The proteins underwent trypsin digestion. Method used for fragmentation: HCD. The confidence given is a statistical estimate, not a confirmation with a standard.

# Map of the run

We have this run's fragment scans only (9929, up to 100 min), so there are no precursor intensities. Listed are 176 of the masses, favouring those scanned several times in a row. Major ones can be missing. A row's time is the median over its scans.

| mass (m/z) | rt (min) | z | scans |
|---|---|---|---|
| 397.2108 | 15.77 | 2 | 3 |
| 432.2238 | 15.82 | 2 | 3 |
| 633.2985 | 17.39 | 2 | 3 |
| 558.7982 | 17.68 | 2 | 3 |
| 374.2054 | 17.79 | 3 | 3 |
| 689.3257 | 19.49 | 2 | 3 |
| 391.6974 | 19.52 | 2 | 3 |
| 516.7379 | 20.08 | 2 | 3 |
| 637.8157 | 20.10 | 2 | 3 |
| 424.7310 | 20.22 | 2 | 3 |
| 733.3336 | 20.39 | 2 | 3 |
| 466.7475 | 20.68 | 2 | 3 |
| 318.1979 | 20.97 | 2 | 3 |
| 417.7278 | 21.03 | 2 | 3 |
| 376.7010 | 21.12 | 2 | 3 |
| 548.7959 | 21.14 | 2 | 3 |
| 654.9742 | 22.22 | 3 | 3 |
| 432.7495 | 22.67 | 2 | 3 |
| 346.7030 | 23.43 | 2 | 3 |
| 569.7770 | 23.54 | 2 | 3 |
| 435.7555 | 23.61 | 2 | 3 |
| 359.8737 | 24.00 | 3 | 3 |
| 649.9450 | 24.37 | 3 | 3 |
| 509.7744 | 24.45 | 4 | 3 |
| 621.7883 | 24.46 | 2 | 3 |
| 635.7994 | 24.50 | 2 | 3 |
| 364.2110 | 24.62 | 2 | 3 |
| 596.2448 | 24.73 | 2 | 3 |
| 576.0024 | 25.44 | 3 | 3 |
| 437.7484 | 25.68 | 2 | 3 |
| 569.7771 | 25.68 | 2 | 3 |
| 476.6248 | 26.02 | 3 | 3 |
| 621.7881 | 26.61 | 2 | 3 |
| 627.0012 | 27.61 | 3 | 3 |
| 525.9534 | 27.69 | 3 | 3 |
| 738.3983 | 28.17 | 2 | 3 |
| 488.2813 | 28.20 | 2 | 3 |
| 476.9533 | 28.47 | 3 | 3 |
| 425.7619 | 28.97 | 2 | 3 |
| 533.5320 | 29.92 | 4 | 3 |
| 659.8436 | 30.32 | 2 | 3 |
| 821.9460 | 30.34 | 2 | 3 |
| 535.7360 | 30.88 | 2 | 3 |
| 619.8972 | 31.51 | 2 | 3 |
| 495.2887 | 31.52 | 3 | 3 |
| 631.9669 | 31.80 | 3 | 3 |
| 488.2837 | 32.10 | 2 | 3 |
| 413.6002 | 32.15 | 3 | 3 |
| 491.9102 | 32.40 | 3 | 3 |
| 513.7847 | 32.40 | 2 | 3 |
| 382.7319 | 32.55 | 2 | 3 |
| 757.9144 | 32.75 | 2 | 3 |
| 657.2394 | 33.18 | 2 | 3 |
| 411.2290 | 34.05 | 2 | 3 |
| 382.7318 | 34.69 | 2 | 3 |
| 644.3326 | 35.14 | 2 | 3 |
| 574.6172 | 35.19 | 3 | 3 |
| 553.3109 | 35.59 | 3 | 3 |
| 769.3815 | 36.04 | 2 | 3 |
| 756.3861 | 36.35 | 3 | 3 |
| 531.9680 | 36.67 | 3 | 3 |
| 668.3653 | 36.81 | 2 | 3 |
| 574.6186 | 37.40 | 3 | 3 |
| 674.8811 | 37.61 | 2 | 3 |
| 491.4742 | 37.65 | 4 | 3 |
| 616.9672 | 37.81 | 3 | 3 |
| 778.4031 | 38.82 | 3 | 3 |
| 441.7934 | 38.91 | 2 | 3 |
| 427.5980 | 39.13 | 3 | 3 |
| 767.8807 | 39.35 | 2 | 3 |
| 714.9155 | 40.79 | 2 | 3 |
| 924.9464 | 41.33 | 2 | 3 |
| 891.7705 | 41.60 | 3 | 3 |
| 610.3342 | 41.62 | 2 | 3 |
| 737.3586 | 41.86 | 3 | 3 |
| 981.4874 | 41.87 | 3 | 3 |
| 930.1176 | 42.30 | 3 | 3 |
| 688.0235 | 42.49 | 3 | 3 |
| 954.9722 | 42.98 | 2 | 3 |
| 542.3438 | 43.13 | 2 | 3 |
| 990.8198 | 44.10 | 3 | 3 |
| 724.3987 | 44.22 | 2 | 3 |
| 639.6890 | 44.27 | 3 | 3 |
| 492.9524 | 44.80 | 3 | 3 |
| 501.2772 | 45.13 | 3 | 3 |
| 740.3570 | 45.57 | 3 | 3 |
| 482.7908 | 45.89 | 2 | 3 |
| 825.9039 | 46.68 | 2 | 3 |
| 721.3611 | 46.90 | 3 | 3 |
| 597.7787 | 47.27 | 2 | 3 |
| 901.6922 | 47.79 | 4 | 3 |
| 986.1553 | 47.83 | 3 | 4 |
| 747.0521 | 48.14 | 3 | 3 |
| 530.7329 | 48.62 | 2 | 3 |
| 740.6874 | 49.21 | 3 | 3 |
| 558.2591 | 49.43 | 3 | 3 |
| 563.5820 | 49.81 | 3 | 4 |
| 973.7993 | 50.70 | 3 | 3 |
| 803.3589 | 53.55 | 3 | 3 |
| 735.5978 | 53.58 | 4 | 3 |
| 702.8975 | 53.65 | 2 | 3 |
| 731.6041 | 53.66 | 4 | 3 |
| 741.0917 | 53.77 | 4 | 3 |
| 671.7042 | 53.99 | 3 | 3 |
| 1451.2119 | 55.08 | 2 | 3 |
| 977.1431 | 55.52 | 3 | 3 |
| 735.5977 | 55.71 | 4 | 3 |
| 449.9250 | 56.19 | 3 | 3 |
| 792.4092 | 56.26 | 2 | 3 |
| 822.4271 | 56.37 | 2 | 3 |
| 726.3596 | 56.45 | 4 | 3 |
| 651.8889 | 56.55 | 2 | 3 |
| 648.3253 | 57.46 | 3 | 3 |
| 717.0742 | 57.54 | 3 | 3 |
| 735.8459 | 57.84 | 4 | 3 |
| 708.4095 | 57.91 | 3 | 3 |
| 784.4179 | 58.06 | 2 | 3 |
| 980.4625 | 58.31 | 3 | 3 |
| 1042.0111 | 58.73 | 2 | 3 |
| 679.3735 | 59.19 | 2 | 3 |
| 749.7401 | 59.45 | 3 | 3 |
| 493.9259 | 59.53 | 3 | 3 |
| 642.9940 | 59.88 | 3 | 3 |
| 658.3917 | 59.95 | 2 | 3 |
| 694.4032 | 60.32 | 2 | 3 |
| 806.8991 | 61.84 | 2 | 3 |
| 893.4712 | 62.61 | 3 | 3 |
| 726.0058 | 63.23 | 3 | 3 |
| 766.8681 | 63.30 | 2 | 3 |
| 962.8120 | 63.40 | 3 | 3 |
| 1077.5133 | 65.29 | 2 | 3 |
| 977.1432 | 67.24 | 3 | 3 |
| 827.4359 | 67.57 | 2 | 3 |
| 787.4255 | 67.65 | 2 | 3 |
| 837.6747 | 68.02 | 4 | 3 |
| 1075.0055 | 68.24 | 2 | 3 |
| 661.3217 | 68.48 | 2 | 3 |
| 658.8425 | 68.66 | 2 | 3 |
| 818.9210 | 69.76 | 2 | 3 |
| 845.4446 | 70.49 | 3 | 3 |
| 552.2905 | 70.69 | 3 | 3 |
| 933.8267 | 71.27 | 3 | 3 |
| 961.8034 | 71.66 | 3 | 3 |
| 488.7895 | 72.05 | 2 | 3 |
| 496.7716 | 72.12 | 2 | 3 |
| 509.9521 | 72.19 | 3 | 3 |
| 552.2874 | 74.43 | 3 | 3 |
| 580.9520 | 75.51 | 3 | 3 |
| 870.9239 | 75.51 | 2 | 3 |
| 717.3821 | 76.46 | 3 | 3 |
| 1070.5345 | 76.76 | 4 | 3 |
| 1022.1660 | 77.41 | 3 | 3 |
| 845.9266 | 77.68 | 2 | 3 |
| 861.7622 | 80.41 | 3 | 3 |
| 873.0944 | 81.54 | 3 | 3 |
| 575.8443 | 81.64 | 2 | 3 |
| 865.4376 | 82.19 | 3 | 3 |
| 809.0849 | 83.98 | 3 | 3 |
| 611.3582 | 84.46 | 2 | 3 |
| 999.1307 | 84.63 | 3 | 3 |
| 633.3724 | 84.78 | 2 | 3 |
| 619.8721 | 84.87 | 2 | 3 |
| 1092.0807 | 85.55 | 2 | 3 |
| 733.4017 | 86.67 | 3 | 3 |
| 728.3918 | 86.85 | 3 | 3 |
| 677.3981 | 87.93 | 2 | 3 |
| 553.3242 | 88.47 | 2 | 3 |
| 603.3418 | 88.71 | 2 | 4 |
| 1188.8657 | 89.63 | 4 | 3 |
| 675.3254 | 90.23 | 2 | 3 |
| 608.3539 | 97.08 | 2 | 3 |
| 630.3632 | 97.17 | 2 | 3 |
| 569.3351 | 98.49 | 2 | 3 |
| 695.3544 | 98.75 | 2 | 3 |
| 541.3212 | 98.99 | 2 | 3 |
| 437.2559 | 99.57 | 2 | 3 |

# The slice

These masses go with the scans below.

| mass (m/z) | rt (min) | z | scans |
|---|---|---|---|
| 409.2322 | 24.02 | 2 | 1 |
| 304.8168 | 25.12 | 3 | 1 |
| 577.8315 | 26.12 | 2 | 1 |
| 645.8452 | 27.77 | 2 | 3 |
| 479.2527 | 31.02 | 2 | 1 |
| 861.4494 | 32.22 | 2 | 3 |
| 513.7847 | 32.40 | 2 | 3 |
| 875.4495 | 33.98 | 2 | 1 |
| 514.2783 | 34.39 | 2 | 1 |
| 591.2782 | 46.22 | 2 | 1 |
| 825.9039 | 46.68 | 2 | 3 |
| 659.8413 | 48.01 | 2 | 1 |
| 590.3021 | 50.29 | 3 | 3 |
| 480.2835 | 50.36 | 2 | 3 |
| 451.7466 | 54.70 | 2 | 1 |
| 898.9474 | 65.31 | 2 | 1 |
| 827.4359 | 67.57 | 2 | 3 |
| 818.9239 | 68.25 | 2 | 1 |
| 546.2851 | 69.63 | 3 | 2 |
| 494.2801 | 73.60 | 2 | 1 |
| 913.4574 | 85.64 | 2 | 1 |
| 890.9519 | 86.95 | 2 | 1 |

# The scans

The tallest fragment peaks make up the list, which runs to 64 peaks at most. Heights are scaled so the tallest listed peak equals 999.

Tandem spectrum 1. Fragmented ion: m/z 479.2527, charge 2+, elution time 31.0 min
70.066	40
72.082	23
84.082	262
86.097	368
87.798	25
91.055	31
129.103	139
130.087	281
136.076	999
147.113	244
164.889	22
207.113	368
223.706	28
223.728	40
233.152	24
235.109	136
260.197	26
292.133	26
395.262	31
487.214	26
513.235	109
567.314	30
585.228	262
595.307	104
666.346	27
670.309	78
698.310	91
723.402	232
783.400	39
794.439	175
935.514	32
Best match: YAGVGDIIK with a sodium ion in place of a proton (+21.982 Da) (unlocalised)
Assignment confidence: highly likely
Fragment matches:
immonium V 72.082
immonium K-NH3 84.082
immonium L/I 86.097
y1-H2O 129.103
y1-NH3 130.087
immonium Y 136.076
y1 147.113
a2 207.113
b2 235.109
y2 260.197
b3 292.133
y5 567.314
b6 585.228
b7 698.310
y7 723.402
y8 794.439

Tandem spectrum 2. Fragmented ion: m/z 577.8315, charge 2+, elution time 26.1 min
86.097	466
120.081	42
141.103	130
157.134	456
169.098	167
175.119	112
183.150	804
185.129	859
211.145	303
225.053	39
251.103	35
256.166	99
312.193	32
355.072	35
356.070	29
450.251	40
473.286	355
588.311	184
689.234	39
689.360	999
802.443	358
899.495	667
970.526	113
Best match: LAAPITDAQVR
Assignment confidence: almost certain
Fragment matches:
immonium L/I 86.097
AP-CO internal 141.103
a2 157.134
AP internal 169.098
y1 175.119
PI-CO internal 183.150
b2 185.129
PI internal 211.145
b3 256.166
PIT internal 312.193
y8^2 450.251
y4 473.286
y5 588.311
y6 689.360
y7 802.443
y8 899.495
y9 970.526

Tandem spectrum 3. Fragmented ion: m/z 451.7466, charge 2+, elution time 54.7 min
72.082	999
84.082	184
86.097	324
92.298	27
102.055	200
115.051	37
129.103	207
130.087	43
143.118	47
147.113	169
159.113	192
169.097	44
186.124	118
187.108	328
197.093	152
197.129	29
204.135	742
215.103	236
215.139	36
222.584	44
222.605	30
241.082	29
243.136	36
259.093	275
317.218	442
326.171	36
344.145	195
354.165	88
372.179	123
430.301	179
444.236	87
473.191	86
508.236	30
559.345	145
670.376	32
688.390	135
Best match: (fo)-SVEEILGK
Assignment confidence: highly likely
Fragment matches:
immonium V 72.082
immonium K-NH3 84.082
immonium L/I 86.097
immonium E 102.055
y1-H2O 129.103
y1-NH3 130.087
y1 147.113
y2-H2O 186.124
a2 187.108
b2-H2O 197.093
y2 204.135
b2 215.103
EI-CO internal 215.139
EE-H2O internal 241.082
EI internal 243.136
EE internal 259.093
y3 317.218
b3 344.145
EEI-H2O internal 354.165
EEI internal 372.179
y4 430.301
b4 473.191
y5 559.345
y6-H2O 670.376
y6 688.390

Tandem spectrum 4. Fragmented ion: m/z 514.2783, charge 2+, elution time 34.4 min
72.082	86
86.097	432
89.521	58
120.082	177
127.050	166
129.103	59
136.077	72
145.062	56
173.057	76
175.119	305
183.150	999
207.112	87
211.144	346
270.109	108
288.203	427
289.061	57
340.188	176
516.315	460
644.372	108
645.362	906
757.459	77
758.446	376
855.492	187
Best match: GDPLEVQ(deam)IR
Assignment confidence: almost certain
Fragment matches:
immonium V 72.082
immonium L/I 86.097
a2 145.062
b2 173.057
y1 175.119
PL-CO internal 183.150
PL internal 211.144
b3 270.109
y2 288.203
PLE internal 340.188
y4 516.315
y5 645.362
y6 758.446
y7 855.492

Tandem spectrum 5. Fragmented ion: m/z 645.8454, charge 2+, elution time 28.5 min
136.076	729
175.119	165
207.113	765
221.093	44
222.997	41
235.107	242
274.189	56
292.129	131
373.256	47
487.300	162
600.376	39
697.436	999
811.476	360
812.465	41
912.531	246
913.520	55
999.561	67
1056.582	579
Best match: AYGSTNPINVVR
Assignment confidence: almost certain
Fragment matches:
immonium Y 136.076
y1 175.119
a2 207.113
YG internal 221.093
b2 235.107
y2 274.189
b3 292.129
y3 373.256
y4 487.300
y5 600.376
y6 697.436
y7 811.476
y8 912.531
y9 999.561
y10 1056.582

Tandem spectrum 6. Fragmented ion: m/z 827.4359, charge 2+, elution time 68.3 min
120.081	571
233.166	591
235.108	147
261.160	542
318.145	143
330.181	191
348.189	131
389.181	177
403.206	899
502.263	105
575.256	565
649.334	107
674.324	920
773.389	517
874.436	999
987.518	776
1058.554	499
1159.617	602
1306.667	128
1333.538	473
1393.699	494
Best match: IFSFTALTVVGDGNGR
Assignment confidence: almost certain
Fragment matches:
immonium F 120.081
a2 233.166
FS internal 235.108
b2 261.160
b3-H2O 330.181
b3 348.189
y4 403.206
y6 575.256
b6-H2O 649.334
y7 674.324
y8 773.389
y9 874.436
y10 987.518
y11 1058.554
y12 1159.617
y13 1306.667
y14 1393.699

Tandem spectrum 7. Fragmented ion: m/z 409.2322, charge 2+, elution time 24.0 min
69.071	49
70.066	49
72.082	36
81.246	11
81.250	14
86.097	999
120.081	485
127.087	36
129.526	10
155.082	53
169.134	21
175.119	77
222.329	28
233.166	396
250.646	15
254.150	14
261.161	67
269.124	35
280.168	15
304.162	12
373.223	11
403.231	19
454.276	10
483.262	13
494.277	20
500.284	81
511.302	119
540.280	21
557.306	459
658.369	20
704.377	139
Best match: IFGPVT(fo)R
Assignment confidence: highly likely
Fragment matches:
immonium P 70.066
immonium V 72.082
immonium L/I 86.097
immonium F 120.081
GP-CO internal 127.087
GP internal 155.082
y1 175.119
a2 233.166
y4^2 250.646
GPV internal 254.150
b2 261.161
y2 304.162
y3 403.231
y4-NH3 483.262
y4 500.284
y5-NH3 540.280
y5 557.306
y6 704.377

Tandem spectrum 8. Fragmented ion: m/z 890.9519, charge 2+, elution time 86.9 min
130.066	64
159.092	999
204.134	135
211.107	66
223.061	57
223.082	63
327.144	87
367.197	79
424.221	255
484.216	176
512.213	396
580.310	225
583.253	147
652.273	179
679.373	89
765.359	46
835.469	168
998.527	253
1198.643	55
Best match: LN(-nh3)DWASIYGVVGVGYGK
Assignment confidence: more likely than not
Fragment matches:
immonium W 159.092
y2 204.134
b2 211.107
y3 367.197
y4 424.221
a4 484.216
b4 512.213
y6 580.310
b5 583.253
b6-H2O 652.273
y7 679.373
b7-H2O 765.359
y9 835.469
y10 998.527
y12 1198.643

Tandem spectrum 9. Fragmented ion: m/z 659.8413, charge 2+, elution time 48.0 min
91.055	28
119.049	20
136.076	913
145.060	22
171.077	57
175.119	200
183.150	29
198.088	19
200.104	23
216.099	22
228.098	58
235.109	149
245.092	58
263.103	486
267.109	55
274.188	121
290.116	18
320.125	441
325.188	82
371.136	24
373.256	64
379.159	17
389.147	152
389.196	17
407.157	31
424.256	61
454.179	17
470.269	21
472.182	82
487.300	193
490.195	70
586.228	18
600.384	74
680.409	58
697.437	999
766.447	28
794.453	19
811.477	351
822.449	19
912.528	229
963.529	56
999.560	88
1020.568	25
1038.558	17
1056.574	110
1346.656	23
Against scan 5, the neutral mass is about 27.99 Da heavier. The peaks in common include scan 5's y3, y4, y5, y6, y7, y8, y9 and y10. Shifted by that mass: that scan's b2 to 263.103, b3 to 320.125.
Best match: (fo)-AYGSTNPINVVR
Assignment confidence: highly likely
Fragment matches:
immonium Y 136.076
GS internal 145.060
y1 175.119
TN-H2O internal 198.088
TN internal 216.099
a2 235.109
b2-H2O 245.092
b2 263.103
y2 274.188
b3 320.125
NPI internal 325.188
y3 373.256
a4 379.159
b4-H2O 389.147
b4 407.157
PINV internal 424.256
y4-NH3 470.269
y4 487.300
b5-H2O 490.195
y5 600.384
y6-NH3 680.409
y6 697.437
y7-NH3 794.453
y7 811.477
y8 912.528
y9 999.560
y10 1056.574

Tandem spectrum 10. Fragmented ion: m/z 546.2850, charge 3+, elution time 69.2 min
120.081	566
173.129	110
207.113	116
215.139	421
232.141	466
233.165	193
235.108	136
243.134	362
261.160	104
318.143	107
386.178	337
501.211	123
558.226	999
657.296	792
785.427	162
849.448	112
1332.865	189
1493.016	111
Best match: IFSFTALTVVGDGN(-nh3)GR
Assignment confidence: about even
Fragment matches:
immonium F 120.081
FS-CO internal 207.113
LT internal 215.139
y2 232.141
a2 233.165
FS internal 235.108
b2 261.160
y4 386.178
y5 501.211
y6 558.226
y7 657.296

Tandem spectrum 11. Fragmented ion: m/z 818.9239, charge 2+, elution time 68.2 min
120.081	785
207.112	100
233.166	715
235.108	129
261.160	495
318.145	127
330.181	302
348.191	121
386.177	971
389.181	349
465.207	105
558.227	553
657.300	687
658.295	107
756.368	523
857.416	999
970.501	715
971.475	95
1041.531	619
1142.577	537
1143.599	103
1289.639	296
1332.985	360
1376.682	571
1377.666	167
Against scan 6, the neutral mass is about 17.02 Da lighter. The peaks in common include that scan's b2 and b3. Shifted by that mass: that scan's y4 to 386.177, y6 to 558.227, y7 to 657.300, y8 to 756.368, y9 to 857.416.
Best match: IFSFTALTVVGDGN(-nh3)GR
Assignment confidence: more likely than not
Fragment matches:
immonium F 120.081
FS-CO internal 207.112
a2 233.166
FS internal 235.108
b2 261.160
b3-H2O 330.181
b3 348.191
y4 386.177
y6 558.227
y7 657.300
y8 756.368
y9 857.416
y10 970.501
y11 1041.531
y12 1142.577
y13 1289.639
y14 1376.682

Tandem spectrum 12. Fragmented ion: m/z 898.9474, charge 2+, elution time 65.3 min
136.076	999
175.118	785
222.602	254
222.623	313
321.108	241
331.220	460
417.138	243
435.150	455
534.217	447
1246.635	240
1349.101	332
Best match: (fo)-EYNVEIEILGYDRR
Assignment confidence: about even
Fragment matches:
immonium Y 136.076
y1 175.118
b2 321.108
y2 331.220
b3-H2O 417.138
b3 435.150
b4 534.217
y10-NH3 1246.635

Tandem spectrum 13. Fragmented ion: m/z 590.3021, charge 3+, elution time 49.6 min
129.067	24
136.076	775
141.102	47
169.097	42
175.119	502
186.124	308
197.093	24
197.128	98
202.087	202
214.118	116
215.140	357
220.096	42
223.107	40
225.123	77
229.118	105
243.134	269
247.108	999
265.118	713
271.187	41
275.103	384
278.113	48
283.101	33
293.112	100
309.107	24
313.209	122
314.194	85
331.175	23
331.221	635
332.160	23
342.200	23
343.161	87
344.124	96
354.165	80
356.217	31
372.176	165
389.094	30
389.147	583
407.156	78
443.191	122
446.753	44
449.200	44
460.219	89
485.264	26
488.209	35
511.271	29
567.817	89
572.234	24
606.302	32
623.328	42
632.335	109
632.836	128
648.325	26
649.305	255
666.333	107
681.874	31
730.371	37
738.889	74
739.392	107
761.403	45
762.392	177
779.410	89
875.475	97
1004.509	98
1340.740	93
Best match: EYNVEIEILGYDRR
Assignment confidence: almost certain
Fragment matches:
immonium Y 136.076
y1 175.119
NV-CO internal 186.124
NV internal 214.118
EI-CO internal 215.140
EI-H2O internal 225.123
VE internal 229.118
EI internal 243.134
a2 265.118
b2-H2O 275.103
YN internal 278.113
b2 293.112
y2-H2O 313.209
y2-NH3 314.194
y2 331.221
VEI internal 342.200
NVE internal 343.161
EIE-H2O internal 354.165
IEI internal 356.217
EIE internal 372.176
b3-H2O 389.147
b3 407.156
y7^2 446.753
LGYD internal 449.200
EIEI internal 485.264
b4-H2O 488.209
y8^2 511.271
y9^2 567.817
y10-H2O^2 623.328
y10^2 632.335
y10^2 iso1 632.836
y5-H2O 648.325
y5-NH3 649.305
y5 666.333
y11^2 681.874
y12-NH3^2 730.371
y12^2 738.889
y12^2 iso1 739.392
y6-H2O 761.403
y6-NH3 762.392
y6 779.410
y7-NH3 875.475
y8-NH3 1004.509

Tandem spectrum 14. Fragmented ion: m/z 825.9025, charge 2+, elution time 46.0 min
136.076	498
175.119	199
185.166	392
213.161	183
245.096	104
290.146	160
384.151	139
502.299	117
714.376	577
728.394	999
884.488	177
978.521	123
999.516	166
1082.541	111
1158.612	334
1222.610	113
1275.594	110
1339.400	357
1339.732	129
Best match: VLYEM(ox)DGVPEE(me)LAR
Assignment confidence: more likely than not
Other contenders: VLYEM(ox)DGVPE(me)ELAR (less likely)
These differ only in where the modification sits.
Fragment matches (first sequence):
immonium Y 136.076
y1 175.119
a2 185.166
b2 213.161
y4 502.299
y6 728.394
y8 884.488
y9 999.516
y11 1275.594

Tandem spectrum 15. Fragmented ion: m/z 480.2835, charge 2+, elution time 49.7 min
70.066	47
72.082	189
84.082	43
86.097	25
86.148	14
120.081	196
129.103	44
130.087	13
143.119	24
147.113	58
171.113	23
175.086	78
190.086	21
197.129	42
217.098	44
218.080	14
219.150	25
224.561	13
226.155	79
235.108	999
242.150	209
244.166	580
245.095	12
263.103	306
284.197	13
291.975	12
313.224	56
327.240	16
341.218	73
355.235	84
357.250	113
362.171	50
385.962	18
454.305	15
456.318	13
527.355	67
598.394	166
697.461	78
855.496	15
Best match: DFVAAVLPK
Assignment confidence: almost certain
Fragment matches:
immonium P 70.066
immonium V 72.082
immonium K-NH3 84.082
immonium L/I 86.097
immonium F 120.081
y1-H2O 129.103
y1-NH3 130.087
VA-CO internal 143.119
y1 147.113
VA internal 171.113
y2-H2O 226.155
a2 235.108
VAA internal 242.150
y2 244.166
b2-H2O 245.095
b2 263.103
AVL internal 284.197
VAAV internal 341.218
AAVL internal 355.235
y3 357.250
b3 362.171
y4 456.318
y5 527.355
y6 598.394
y7 697.461

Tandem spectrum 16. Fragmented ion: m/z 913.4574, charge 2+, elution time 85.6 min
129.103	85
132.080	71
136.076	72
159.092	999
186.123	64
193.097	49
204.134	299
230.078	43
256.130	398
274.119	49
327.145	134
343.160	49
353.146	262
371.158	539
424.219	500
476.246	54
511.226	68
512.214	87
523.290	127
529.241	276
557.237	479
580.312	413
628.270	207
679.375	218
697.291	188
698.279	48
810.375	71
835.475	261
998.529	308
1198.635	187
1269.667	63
Best match: (fo)-LNDWASIYGVVGVGYGK
Assignment confidence: highly likely
Fragment matches:
y1-H2O 129.103
immonium Y 136.076
immonium W 159.092
y2-H2O 186.123
y2 204.134
ND internal 230.078
b2 256.130
a3 343.160
b3-H2O 353.146
b3 371.158
y4 424.219
y5 523.290
a4 529.241
b4 557.237
y6 580.312
b5 628.270
y7 679.375
b6-H2O 697.291
b6-NH3 698.279
b7-H2O 810.375
y9 835.475
y10 998.529
y12 1198.635
y13 1269.667

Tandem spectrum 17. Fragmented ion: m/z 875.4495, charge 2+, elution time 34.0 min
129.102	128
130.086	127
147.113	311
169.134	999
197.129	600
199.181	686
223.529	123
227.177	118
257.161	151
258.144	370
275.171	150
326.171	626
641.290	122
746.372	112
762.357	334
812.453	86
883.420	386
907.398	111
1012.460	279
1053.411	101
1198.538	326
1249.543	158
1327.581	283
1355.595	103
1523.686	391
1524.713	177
Best match: LIPVEWEHES(fo)QVQK
Assignment confidence: highly likely
Fragment matches:
y1-H2O 129.102
y1-NH3 130.086
y1 147.113
PV-CO internal 169.134
PV internal 197.129
a2 199.181
b2 227.177
y2-H2O 257.161
y2-NH3 258.144
y2 275.171
PVE internal 326.171
PVEWE internal 641.290
y6 746.372
y12^2 762.357
y7 883.420
y8 1012.460
y9 1198.538
y10 1327.581
y12 1523.686

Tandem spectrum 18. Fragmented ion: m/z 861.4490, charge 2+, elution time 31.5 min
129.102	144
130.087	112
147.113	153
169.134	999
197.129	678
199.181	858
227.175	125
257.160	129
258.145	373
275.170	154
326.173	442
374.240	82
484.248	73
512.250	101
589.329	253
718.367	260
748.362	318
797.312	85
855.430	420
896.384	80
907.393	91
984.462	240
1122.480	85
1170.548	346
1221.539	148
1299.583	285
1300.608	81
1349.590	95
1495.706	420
Against scan 17, the neutral mass is about 28.00 Da lighter. Recurring here: scan 17's b2, y1 and y2. Shifted by that mass: that scan's y6 to 718.367, y7 to 855.430, y8 to 984.462, y9 to 1170.548, y10 to 1299.583.
Best match: LIPVEWEHESQVQK
Assignment confidence: almost certain
Fragment matches:
y1-H2O 129.102
y1-NH3 130.087
y1 147.113
PV-CO internal 169.134
PV internal 197.129
a2 199.181
b2 227.175
y2-H2O 257.160
y2-NH3 258.145
y2 275.170
PVE internal 326.173
y3 374.240
PVEW internal 512.250
y5 589.329
y6 718.367
y12^2 748.362
y7 855.430
y8 984.462
y9 1170.548
y10 1299.583
y12 1495.706

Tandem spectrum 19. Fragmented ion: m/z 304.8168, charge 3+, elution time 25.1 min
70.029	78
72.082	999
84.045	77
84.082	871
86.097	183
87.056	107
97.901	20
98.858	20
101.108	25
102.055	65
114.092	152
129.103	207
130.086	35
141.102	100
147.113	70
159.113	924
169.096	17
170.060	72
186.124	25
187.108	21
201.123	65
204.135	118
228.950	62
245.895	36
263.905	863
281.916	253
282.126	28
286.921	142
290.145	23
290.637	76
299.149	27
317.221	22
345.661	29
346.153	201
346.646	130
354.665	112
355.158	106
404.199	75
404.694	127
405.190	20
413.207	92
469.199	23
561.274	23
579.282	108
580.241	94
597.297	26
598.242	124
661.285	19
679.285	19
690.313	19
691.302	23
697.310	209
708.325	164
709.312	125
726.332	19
Against scan 3, this peptide measures about 9.95 Da heavier. Recurring here: that scan's y1, y2 and y3.
Best match: SVEEILGK with a calcium ion in place of two protons (+37.947 Da) (unlocalised)
Assignment confidence: highly likely
Fragment matches:
immonium V 72.082
immonium E-H2O 84.045
immonium K-NH3 84.082
immonium L/I 86.097
immonium K 101.108
immonium E 102.055
y1-H2O 129.103
y1-NH3 130.086
y1 147.113
y3^2 159.113
b2-H2O 169.096
y2-H2O 186.124
b2 187.108
y2 204.135
y5-H2O^2 290.145
y5-NH3^2 290.637
y5^2 299.149
y3 317.221
y6-H2O^2 354.665
y6-NH3^2 355.158
y7-H2O^2 404.199
y7-NH3^2 404.694
y7^2 413.207
y5-H2O 579.282
y5 597.297
b6-H2O 691.302
y6-H2O 708.325
b6 709.312
y6 726.332

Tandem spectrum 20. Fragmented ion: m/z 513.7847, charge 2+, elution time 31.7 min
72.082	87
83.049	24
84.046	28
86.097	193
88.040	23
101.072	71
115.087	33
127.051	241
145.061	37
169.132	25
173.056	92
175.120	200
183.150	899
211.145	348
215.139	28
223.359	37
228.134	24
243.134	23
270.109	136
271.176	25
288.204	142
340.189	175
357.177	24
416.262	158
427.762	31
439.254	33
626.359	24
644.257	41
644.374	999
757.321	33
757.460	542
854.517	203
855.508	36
Relative to scan 4, this peptide measures about 0.99 Da lighter. The peaks in common include that scan's b2, b3, y1 and y2. Shifted by that mass: that scan's y5 to 644.374, y6 to 757.460, y7 to 854.517.
Best match: GDPLEVQIR
Assignment confidence: almost certain
Fragment matches:
immonium V 72.082
immonium E-H2O 84.046
immonium L/I 86.097
immonium D 88.040
immonium Q 101.072
a2 145.061
b2 173.056
y1 175.120
PL-CO internal 183.150
PL internal 211.145
LE-CO internal 215.139
VQ internal 228.134
LE internal 243.134
b3 270.109
y2-NH3 271.176
y2 288.204
PLE internal 340.189
EVQ internal 357.177
y3 416.262
y7^2 427.762
PLEV internal 439.254
y5-H2O 626.359
y5 644.374
y6 757.460
y7 854.517

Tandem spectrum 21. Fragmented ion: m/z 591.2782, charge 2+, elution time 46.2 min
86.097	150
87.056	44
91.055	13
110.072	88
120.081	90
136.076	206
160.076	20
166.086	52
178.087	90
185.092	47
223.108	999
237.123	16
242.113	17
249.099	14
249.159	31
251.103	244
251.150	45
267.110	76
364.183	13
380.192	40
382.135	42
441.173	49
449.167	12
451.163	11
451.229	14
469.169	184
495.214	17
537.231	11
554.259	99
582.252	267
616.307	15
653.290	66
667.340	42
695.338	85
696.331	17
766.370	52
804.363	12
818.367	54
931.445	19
Best match: SYLSDEHIAF
Assignment confidence: almost certain
Fragment matches:
immonium L/I 86.097
immonium H 110.072
immonium F 120.081
immonium Y 136.076
y1 166.086
a2 223.108
y2 237.123
EH-H2O internal 249.099
b2 251.103
HI internal 251.150
EH internal 267.110
b3 364.183
EHI internal 380.192
DEH internal 382.135
EHIA internal 451.229
SDEH internal 469.169
y5 616.307
y7 818.367
y8 931.445

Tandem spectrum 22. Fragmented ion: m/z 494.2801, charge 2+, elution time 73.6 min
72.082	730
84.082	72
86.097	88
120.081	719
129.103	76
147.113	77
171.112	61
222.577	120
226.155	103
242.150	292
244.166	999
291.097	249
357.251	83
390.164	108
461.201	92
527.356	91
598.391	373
Against scan 15, the neutral mass is about 27.99 Da heavier. Shared peaks include scan 15's y1, y2, y3, y5 and y6. Shifted by that mass: that scan's b2 to 291.097, b3 to 390.164.
Best match: (fo)-DFVAAVLPK
Assignment confidence: highly likely
Fragment matches:
immonium V 72.082
immonium K-NH3 84.082
immonium L/I 86.097
immonium F 120.081
y1-H2O 129.103
y1 147.113
VA internal 171.112
y2-H2O 226.155
VAA internal 242.150
y2 244.166
b2 291.097
y3 357.251
b3 390.164
b4 461.201
y5 527.356
y6 598.391

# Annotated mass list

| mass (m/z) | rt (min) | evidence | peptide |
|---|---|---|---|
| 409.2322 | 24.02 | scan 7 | IFGPVT(fo)R |
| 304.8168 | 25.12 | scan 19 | SVEEILGK with a calcium ion in place of two protons (+37.947 Da); the site is not settled |
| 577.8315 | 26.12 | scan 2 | LAAPITDAQVR |
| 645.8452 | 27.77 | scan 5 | AYGSTNPINVVR |
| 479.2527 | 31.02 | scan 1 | YAGVGDIIK with a sodium ion in place of a proton (+21.982 Da) (unlocalised) |
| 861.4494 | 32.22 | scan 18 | LIPVEWEHESQVQK |
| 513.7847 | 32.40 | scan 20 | GDPLEVQIR |
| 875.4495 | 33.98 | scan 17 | LIPVEWEHES(fo)QVQK |
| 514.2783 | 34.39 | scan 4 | GDPLEVQ(deam)IR |
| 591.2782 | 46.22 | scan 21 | SYLSDEHIAF |
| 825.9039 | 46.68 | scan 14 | VLYEM(ox)DGVPEE(me)LAR (site uncertain) |
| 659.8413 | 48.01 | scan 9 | (fo)-AYGSTNPINVVR |
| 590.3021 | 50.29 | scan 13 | EYNVEIEILGYDRR |
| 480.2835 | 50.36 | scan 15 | DFVAAVLPK |
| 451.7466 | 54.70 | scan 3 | (fo)-SVEEILGK |
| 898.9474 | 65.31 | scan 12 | (fo)-EYNVEIEILGYDRR (only a guess) |
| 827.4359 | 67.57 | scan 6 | IFSFTALTVVGDGNGR |
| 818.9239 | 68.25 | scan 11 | IFSFTALTVVGDGN(-nh3)GR (uncertain) |
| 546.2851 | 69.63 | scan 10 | IFSFTALTVVGDGN(-nh3)GR (only a guess) |
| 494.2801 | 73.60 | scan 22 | (fo)-DFVAAVLPK |
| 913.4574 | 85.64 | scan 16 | (fo)-LNDWASIYGVVGVGYGK |
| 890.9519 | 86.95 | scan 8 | LN(-nh3)DWASIYGVVGVGYGK (uncertain) |